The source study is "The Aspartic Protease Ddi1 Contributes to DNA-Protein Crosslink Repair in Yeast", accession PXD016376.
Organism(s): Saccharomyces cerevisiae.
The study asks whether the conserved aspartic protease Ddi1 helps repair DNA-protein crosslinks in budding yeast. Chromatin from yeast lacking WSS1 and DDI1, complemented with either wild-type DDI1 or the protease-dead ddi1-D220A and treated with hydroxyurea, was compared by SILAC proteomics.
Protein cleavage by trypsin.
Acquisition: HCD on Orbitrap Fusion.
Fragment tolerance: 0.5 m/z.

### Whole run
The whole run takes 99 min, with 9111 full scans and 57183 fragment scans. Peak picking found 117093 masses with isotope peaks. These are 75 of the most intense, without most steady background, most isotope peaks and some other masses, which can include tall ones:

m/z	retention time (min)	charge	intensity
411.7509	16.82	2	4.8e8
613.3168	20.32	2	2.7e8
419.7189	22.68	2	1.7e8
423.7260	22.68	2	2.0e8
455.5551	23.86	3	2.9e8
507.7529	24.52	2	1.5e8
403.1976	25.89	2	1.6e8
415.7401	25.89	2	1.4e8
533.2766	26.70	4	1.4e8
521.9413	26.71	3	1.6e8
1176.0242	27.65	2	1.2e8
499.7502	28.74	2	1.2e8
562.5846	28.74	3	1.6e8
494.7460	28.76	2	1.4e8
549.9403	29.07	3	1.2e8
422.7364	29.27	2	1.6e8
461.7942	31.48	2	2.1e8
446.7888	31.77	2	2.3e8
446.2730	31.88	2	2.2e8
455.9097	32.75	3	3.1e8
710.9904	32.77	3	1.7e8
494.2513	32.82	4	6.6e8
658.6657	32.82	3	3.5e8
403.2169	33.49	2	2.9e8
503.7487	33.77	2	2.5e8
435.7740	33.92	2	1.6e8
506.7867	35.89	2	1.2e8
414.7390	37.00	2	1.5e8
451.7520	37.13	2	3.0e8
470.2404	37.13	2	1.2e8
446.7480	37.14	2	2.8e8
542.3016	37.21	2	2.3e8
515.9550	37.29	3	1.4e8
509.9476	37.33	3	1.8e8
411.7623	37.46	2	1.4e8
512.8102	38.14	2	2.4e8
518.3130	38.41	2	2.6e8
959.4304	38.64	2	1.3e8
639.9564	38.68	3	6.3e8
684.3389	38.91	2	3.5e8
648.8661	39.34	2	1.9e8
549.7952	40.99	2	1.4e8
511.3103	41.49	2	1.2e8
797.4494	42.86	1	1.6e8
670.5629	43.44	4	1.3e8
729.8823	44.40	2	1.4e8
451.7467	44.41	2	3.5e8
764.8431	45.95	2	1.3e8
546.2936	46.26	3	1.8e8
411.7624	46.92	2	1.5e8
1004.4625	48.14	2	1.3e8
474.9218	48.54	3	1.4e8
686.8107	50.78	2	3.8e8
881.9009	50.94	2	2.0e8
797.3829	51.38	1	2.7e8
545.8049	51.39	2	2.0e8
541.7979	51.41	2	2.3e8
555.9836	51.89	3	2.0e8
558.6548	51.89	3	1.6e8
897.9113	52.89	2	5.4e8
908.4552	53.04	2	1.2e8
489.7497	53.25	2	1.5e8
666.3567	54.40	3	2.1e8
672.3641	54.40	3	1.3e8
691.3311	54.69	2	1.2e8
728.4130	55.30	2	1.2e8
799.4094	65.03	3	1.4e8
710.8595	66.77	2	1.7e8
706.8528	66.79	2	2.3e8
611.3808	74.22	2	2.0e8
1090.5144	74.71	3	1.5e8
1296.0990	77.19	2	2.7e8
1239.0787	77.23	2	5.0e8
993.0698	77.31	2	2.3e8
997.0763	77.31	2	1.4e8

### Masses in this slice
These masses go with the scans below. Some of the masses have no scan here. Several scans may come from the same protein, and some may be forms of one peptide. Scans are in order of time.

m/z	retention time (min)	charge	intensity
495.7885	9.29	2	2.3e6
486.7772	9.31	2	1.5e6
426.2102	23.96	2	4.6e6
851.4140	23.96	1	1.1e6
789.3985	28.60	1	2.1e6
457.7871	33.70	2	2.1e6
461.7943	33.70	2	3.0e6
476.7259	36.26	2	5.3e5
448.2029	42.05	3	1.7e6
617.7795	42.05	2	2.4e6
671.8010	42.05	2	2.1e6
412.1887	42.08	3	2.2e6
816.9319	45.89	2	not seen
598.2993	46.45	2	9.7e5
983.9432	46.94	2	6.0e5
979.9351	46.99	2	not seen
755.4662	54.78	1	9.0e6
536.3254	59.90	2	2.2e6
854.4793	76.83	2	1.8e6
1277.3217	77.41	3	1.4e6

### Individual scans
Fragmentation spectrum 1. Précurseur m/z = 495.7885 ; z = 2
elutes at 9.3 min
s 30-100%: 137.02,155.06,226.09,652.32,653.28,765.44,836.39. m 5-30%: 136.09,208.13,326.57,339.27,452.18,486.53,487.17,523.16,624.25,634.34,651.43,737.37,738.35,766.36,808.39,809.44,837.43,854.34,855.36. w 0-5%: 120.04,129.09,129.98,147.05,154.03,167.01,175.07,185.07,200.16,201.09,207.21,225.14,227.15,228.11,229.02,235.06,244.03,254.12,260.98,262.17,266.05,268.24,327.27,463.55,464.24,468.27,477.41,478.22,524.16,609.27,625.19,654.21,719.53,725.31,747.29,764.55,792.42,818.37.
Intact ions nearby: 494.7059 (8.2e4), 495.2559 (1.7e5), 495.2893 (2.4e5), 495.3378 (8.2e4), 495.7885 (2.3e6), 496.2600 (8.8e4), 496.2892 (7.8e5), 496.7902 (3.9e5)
Top candidate: R[Label:13C(6)15N(4)]VGEAEIAK[Label:13C(6)15N(2)]
P(correct): 99%
Peak identities: 652.32 = b6, 137.02 = y1-H2O, 155.06 = y1, 226.09 = y2, 653.28 = b6 M+1, 765.44 = b7, 836.39 = b8, 808.39 = a8, 737.37 = a7, 837.43 = b8 M+1, 766.36 = b7 M+1, 624.25 = a6, 208.13 = y2-H2O, 339.27 = y3, 523.16 = b5, 486.53 = parent-H2O²⁺, 452.18 = b4, 634.34 = b6-H2O, 524.16 = b5 M+1, 747.29 = b7-H2O, 818.37 = b8-H2O, 468.27 = y4, 725.31 = y7, 266.05 = b2

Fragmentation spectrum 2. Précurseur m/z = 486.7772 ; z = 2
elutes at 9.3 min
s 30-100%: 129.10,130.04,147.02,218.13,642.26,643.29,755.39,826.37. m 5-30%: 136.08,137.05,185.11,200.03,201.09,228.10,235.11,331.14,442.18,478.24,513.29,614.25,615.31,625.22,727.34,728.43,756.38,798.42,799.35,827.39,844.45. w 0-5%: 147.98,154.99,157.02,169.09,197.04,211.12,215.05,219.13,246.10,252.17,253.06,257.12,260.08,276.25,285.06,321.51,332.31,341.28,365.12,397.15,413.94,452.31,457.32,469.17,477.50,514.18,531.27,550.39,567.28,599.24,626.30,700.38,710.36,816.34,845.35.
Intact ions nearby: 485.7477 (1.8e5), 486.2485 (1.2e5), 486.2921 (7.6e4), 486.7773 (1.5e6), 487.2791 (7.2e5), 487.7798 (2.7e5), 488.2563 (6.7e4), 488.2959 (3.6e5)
Top candidate: RVGEAEIAK
P(correct): 99%
Peak identities: 642.26 = b6, 147.02 = y1, 218.13 = y2, 755.39 = b7, 129.10 = a1, 826.37 = b8, 643.29 = b6 M+1, 727.34 = a7, 798.42 = y8-H2O or a8, 827.39 = b8 M+1, 756.38 = b7 M+1, 614.25 = a6, 513.29 = b5 or y5-H2O, 200.03 = y2-H2O, 442.18 = b4, 331.14 = y3, 625.22 = b6-NH3, 228.10 = a2, 531.27 = y5, 285.06 = a3, 626.30 = b6-NH3 M+1, 816.34 = y8, 700.38 = y7-NH3

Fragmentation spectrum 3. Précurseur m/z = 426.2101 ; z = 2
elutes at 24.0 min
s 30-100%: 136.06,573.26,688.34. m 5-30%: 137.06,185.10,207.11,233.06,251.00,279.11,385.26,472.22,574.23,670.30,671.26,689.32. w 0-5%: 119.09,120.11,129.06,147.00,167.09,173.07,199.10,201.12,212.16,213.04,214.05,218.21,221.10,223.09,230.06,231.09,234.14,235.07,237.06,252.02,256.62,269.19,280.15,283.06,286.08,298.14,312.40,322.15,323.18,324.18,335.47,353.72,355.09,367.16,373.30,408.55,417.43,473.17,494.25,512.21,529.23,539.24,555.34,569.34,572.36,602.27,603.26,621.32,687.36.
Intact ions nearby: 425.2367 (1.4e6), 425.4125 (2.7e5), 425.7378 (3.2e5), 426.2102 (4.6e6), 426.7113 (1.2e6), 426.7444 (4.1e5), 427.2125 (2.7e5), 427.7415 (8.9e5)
Top candidate: YDTSSLR[Label:13C(6)15N(4)]
P(correct): 99%
Peak identities: 573.26 = y5, 688.34 = y6, 472.22 = y4, 251.00 = a2, 670.30 = y6-H2O, 574.23 = y5 M+1, 689.32 = y6 M+1, 279.11 = b2, 185.10 = y1, 385.26 = y3, 555.34 = y5-H2O, 473.17 = y4 M+1, 298.14 = y2, 167.09 = y1-H2O

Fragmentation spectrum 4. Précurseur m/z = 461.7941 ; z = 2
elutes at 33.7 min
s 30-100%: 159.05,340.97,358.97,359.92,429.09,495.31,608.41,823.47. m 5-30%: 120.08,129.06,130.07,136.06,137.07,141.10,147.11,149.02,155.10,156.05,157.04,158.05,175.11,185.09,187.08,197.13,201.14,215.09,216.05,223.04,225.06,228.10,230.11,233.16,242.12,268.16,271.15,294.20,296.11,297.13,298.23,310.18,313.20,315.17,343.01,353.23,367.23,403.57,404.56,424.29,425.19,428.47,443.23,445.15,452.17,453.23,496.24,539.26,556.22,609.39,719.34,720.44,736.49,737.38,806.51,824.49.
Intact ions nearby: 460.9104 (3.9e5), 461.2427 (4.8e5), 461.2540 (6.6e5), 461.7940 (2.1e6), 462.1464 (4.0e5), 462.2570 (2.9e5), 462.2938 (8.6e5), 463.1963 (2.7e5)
Top candidate: VSQIAGVLK[Label:13C(6)15N(2)]
P(correct): 99%
Peak identities: 495.31 = y5, 608.41 = y6, 823.47 = y8, 159.05 = a2, 424.29 = y4, 187.08 = b2, 736.49 = y7, 268.16 = y2, 824.49 = y8 M+1, 155.10 = y1, 137.07 = y1-H2O, 609.39 = y6 M+1, 737.38 = y7 M+1, 425.19 = y4 M+1, 496.24 = y5 M+1, 297.13 = b3-H2O, 367.23 = y3, 539.26 = b6-NH3, 556.22 = b6, 806.51 = y8-NH3, 315.17 = b3

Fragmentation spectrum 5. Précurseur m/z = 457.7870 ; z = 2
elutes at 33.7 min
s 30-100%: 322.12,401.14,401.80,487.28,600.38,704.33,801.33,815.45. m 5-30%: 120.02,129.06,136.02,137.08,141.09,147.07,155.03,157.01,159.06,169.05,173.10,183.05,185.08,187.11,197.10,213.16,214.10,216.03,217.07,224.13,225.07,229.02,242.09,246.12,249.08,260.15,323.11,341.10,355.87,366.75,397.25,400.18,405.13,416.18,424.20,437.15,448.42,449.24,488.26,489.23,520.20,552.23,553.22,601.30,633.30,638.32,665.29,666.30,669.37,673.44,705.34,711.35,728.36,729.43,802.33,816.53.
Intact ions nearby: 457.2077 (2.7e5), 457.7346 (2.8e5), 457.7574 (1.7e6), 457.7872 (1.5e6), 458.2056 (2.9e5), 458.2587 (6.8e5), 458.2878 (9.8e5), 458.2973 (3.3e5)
Relative to scan 4, the neutral mass is about 8.01 Da lighter. Recurring here: that scan's b2. Moved by the same mass: scan 4's y1 to 147.07, y2 to 260.15, y4 to 416.18, y5 to 487.28, y6 to 600.38.
Top candidate: VSQIAGVLK
P(correct): 99%
Peak identities: 487.28 = y5, 815.45 = y8, 600.38 = y6, 169.05 = b2-H2O, 159.06 = a2, 260.15 = y2, 187.11 = b2, 129.06 = y1-H2O, 416.18 = y4, 728.36 = y7, 601.30 = y6 M+1, 488.26 = y5 M+1, 711.35 = y7-NH3, 816.53 = y8 M+1, 147.07 = y1, 638.32 = b7-NH3, 400.18 = a4

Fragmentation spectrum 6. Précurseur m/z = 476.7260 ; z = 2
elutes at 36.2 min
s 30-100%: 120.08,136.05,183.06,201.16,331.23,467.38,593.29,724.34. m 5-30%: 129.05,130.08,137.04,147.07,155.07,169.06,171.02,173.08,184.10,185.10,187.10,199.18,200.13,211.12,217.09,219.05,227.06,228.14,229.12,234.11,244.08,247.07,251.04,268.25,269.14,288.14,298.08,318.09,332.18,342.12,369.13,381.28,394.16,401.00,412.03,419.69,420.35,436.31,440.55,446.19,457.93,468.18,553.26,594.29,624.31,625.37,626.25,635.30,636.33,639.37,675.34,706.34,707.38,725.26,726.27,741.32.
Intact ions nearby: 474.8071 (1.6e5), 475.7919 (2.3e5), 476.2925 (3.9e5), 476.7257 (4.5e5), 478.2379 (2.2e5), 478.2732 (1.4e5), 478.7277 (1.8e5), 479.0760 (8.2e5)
Top candidate: EVMFDPSK
P(correct): 99%
Peak identities: 331.23 = y3, 201.16 = a2, 467.38 = parent-H2O²⁺, 724.34 = y6, 593.29 = y5, 120.08 = F immonium, 446.19 = y4, 725.26 = y6 M+1, 147.07 = y1, 229.12 = b2, 211.12 = b2-H2O, 594.29 = y5 M+1, 129.05 = y1-H2O, 234.11 = y2, 217.09 = y2-NH3, 342.12 = b3-H2O, 706.34 = y6-H2O

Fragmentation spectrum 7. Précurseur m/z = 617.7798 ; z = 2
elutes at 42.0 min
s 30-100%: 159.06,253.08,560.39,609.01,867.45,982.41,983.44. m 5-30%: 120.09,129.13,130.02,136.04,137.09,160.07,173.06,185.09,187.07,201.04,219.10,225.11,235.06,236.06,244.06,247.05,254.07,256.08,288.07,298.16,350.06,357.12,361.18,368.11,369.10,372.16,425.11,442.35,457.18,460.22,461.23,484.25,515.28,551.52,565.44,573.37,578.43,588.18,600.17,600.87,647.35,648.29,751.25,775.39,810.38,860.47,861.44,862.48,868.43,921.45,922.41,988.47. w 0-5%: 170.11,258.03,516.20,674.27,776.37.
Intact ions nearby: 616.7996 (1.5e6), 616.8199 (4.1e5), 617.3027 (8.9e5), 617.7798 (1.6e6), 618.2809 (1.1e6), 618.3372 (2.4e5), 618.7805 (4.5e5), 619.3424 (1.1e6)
Top candidate: DHDGYYWIR[Label:13C(6)15N(4)]
P(correct): 99%
Peak identities: 253.08 = b2, 982.41 = y7, 609.01 = parent-H2O²⁺, 560.39 = y8²⁺, 867.45 = y6, 983.44 = y7 M+1, 159.06 = W immonium, 868.43 = y6 M+1, 185.09 = y1, 368.11 = b3, 225.11 = a2, 236.06 = b2-NH3, 647.35 = y4, 484.25 = y3, 350.06 = b3-H2O, 235.06 = b2-H2O, 136.04 = Y immonium, 425.11 = b4, 810.38 = y5, 588.18 = b5, 298.16 = y2, 369.10 = b3 M+1, 751.25 = b6, 648.29 = y4 M+1

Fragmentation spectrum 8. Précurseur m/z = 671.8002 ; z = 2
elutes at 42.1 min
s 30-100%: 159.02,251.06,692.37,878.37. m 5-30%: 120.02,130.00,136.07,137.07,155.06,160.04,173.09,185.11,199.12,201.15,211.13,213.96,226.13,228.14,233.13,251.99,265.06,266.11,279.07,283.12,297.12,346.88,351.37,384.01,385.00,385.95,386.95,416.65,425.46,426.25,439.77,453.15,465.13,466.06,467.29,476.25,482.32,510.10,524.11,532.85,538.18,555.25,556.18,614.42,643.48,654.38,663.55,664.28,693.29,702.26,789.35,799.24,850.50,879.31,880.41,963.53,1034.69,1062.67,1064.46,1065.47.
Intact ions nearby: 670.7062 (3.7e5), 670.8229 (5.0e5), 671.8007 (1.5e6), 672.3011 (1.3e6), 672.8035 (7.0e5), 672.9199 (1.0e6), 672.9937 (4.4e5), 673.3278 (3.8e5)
Top candidate: DYWWHEEAAK[Label:13C(6)15N(2)]
P(correct): 99%
Peak identities: 159.02 = W immonium, 692.37 = y6, 251.06 = a2, 878.37 = y7, 532.85 = y8²⁺, 137.07 = y1-H2O, 155.06 = y1, 693.29 = y6 M+1, 555.25 = y5, 279.07 = b2, 136.07 = Y immonium, 226.13 = y2, 614.42 = y9²⁺, 465.13 = b3, 1064.46 = y8, 439.77 = y7²⁺, 426.25 = y4, 297.12 = y3, 346.88 = y6²⁺, 538.18 = y5-NH3, 556.18 = y5 M+1

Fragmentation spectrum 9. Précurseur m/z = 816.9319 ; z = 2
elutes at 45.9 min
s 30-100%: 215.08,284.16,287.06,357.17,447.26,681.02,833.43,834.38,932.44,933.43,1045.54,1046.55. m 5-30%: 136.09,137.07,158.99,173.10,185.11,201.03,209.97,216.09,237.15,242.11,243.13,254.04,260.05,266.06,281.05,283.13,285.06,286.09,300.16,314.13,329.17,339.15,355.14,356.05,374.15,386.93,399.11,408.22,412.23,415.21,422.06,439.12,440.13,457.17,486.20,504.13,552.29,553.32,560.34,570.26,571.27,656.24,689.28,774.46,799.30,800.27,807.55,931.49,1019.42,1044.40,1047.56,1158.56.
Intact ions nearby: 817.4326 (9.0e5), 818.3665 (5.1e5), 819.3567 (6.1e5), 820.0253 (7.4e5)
Top candidate: TGQSTILVGSEIYEK[Label:13C(6)15N(2)]
P(correct): 99%
Peak identities: 1045.54 = y9, 833.43 = y7, 932.44 = y8, 287.06 = b3, 357.17 = b4-NH3, 284.16 = y2, 1046.55 = y9 M+1, 834.38 = y7 M+1, 933.43 = y8 M+1, 447.26 = y3, 570.26 = b6-H2O, 560.34 = y4, 1158.56 = y10, 266.06 = y2-H2O, 158.99 = b2, 137.07 = y1-H2O, 800.27 = b8, 136.09 = Y immonium, 457.17 = b5-H2O, 689.28 = y5, 374.15 = b4

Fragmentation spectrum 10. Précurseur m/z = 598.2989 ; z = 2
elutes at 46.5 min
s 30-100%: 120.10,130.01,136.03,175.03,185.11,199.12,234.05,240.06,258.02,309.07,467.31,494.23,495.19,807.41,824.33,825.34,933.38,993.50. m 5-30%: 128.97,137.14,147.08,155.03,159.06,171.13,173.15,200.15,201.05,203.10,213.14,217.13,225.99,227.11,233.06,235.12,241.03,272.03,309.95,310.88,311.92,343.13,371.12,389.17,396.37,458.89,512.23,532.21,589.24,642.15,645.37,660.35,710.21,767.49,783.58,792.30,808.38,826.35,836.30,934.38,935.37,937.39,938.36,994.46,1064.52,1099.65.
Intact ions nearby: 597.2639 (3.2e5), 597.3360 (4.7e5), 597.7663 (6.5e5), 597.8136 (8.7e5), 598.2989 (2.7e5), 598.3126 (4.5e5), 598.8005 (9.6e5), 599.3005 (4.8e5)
Top candidate: MASVFENYVK[Label:13C(6)15N(2)]
P(correct): 99%
Peak identities: 175.03 = a2, 120.10 = F immonium, 807.41 = y6, 993.50 = y8, 136.03 = Y immonium, 185.11 = b2-H2O, 203.10 = b2, 155.03 = y1, 808.38 = y6 M+1, 589.24 = parent-H2O²⁺, 272.03 = b3-H2O, 1064.52 = y9, 660.35 = y5, 994.46 = y8 M+1, 371.12 = b4-H2O, 389.17 = b4

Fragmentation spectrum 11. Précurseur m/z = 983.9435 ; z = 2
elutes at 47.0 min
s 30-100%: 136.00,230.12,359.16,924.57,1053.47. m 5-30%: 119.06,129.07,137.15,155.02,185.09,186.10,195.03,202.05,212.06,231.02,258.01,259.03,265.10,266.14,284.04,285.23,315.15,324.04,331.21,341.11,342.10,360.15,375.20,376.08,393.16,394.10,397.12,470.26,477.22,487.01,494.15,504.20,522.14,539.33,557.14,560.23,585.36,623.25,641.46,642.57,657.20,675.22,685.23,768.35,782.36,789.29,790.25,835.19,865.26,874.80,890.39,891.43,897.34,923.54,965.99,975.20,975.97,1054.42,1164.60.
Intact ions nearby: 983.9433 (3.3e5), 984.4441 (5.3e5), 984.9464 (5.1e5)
Top candidate: TQEYYTQYTNDYLEK[Label:13C(6)15N(2)]
P(correct): 99%
Peak identities: 359.16 = b3, 230.12 = b2, 924.57 = y14-H2O²⁺, 1053.47 = y8, 136.00 = Y immonium, 284.04 = y2, 494.15 = a4, 890.39 = y7, 522.14 = b4, 360.15 = b3 M+1, 1054.42 = y8 M+1, 342.10 = b3-NH3, 789.29 = y6, 560.23 = y4, 657.20 = a5, 212.06 = b2-H2O, 675.22 = y5, 397.12 = y3, 155.02 = y1, 202.05 = a2, 790.25 = y6 M+1, 341.11 = b3-H2O, 768.35 = b6-H2O, 897.34 = b7-NH3, 504.20 = b4-H2O, 685.23 = b5

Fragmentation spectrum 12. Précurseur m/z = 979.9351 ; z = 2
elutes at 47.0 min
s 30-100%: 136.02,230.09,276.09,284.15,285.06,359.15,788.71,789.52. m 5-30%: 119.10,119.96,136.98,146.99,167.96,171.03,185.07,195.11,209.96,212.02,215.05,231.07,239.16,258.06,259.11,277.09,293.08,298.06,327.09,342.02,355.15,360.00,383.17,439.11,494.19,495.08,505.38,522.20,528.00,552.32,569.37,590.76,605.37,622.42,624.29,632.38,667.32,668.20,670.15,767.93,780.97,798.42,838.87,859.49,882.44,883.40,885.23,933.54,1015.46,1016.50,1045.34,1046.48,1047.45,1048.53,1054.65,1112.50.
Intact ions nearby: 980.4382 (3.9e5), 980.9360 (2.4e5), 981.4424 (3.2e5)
Compared with scan 11, this peptide measures about 8.02 Da lighter. Shared peaks include scan 11's b2, b3 and b4. Shifted by that mass: scan 11's y1 to 146.99, y2 to 276.09, y4 to 552.32, y5 to 667.32, y7 to 882.44.
Top candidate: TQEYYTQYTNDYLEK
P(correct): 99%
Peak identities: 230.09 = b2, 359.15 = b3, 276.09 = y2, 136.02 = Y immonium, 552.32 = y4, 1045.34 = y8, 360.00 = b3 M+1, 522.20 = b4, 494.19 = a4, 882.44 = y7, 342.02 = b3-NH3, 667.32 = y5, 146.99 = y1, 883.40 = y7 M+1, 212.02 = b2-H2O

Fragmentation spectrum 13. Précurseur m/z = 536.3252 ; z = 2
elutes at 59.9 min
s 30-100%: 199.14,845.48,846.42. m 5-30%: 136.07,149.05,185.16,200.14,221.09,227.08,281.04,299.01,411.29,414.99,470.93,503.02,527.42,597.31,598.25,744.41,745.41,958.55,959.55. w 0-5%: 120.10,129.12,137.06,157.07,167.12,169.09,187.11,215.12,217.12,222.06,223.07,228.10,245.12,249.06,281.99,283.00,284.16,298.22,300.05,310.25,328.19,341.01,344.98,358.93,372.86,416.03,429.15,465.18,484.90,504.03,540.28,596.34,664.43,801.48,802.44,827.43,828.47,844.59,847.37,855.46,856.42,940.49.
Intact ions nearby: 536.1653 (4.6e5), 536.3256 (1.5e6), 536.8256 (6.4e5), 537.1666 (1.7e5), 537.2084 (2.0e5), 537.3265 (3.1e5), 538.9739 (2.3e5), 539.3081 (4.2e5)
Top candidate: IITFGELLR[Label:13C(6)15N(4)]
P(correct): 99%
Peak identities: 845.48 = y7, 199.14 = a2, 846.42 = y7 M+1, 597.31 = y5, 227.08 = b2, 299.01 = y5²⁺, 744.41 = y6, 745.41 = y6 M+1, 958.55 = y8, 598.25 = y5 M+1, 527.42 = parent-H2O²⁺, 185.16 = y1, 959.55 = y8 M+1, 411.29 = y3, 328.19 = b3, 827.43 = y7-H2O, 310.25 = b3-H2O, 298.22 = y2, 120.10 = F immonium, 167.12 = y1-H2O, 540.28 = y4, 372.86 = y6²⁺, 940.49 = y8-H2O

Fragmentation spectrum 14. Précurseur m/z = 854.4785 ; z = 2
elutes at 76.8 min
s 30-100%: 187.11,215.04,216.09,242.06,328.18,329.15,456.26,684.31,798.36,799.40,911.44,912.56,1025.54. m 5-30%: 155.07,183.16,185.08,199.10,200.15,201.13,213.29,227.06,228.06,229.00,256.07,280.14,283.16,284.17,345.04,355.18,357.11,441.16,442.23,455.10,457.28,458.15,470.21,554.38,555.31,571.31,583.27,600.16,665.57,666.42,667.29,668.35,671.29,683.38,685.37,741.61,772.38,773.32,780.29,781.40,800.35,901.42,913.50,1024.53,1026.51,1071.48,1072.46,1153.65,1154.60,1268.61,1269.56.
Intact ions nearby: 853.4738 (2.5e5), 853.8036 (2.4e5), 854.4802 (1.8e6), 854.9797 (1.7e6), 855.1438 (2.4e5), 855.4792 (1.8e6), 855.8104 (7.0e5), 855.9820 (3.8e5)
Top candidate: DVLINELLDQVTLGR[Label:13C(6)15N(4)]
P(correct): 99%
Peak identities: 215.04 = b2, 328.18 = b3, 798.36 = y7, 242.06 = y2, 1025.54 = b9, 187.11 = a2, 456.26 = y4, 684.31 = b6, 911.44 = y8, 355.18 = y3, 683.38 = y6, 1024.53 = y9, 555.31 = y5 or b5, 1026.51 = b9 M+1, 441.16 = b4, 185.08 = y1, 781.40 = y7-NH3, 1153.65 = y10 or b10, 780.29 = b7-NH3 or y7-H2O, 457.28 = y4 M+1

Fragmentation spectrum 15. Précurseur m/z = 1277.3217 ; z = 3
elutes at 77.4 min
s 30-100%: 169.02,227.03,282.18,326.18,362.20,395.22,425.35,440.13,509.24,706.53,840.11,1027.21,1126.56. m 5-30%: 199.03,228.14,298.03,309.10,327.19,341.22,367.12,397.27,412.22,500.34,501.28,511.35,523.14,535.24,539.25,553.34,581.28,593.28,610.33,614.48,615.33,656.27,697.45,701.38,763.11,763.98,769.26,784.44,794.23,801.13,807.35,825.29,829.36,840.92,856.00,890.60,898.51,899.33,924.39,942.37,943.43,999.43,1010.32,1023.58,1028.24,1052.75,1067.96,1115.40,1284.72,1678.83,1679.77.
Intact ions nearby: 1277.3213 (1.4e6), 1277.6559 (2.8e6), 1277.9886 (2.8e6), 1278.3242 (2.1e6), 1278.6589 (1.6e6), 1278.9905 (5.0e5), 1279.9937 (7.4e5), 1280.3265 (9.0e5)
Top candidate: VASNEAEQLGDLTTLANPEVVPAIISAVENQFFSQK
P(correct): 90%
Peak identities: 362.20 = y3, 1027.21 = b20²⁺, 840.11 = y15²⁺, 1126.56 = y9, 509.24 = y4, 942.37 = b9, 656.27 = y5, 898.51 = y7, 501.28 = b5, 701.38 = b7, 829.36 = b8, 943.43 = b9 M+1, 784.44 = y6, 999.43 = b10, 1284.72 = y11, 614.48 = b12²⁺, 1678.83 = y15, 924.39 = b9-H2O

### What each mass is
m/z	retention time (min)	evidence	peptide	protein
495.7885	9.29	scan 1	R[Label:13C(6)15N(4)]VGEAEIAK[Label:13C(6)15N(2)]	ACS2
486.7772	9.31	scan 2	RVGEAEIAK	ACS2
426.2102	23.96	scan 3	YDTSSLR[Label:13C(6)15N(4)]	ACS2
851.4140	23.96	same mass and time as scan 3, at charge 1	YDTSSLR[Label:13C(6)15N(4)]	ACS2
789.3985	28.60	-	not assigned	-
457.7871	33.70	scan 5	VSQIAGVLK	ACS2
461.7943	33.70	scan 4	VSQIAGVLK[Label:13C(6)15N(2)]	ACS2
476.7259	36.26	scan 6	EVMFDPSK	CDC53
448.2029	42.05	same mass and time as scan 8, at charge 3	DYWWHEEAAK[Label:13C(6)15N(2)]	ACS2
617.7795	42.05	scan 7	DHDGYYWIR[Label:13C(6)15N(4)]	ACS2
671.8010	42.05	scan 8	DYWWHEEAAK[Label:13C(6)15N(2)]	ACS2
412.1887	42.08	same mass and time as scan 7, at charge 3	DHDGYYWIR[Label:13C(6)15N(4)]	ACS2
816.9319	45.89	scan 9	TGQSTILVGSEIYEK[Label:13C(6)15N(2)]	CDC53
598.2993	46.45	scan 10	MASVFENYVK[Label:13C(6)15N(2)]	CDC53
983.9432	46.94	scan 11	TQEYYTQYTNDYLEK[Label:13C(6)15N(2)]	CDC53
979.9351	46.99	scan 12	TQEYYTQYTNDYLEK	CDC53
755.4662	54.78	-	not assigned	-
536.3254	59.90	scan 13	IITFGELLR[Label:13C(6)15N(4)]	ACS2
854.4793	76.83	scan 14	DVLINELLDQVTLGR[Label:13C(6)15N(4)]	CDC53
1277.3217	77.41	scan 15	VASNEAEQLGDLTTLANPEVVPAIISAVENQFFSQK	ACS2

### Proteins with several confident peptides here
- Scans 1, 2, 3, 4, 5, 7, 8, 13 and 15: 7 peptides of Acetyl-coenzyme A synthetase 2 (ACS2, P52910). These scans cover residues 122-130, 132-140, 248-257, 380-395, 521-529 and 646-681 of its 683 residues.
- Scans 6, 9, 10, 11, 12 and 14: 5 peptides of Cell division control protein 53 (CDC53, Q12018). These scans cover residues 75-89, 163-185, 232-246 and 328-337 of its 815 residues.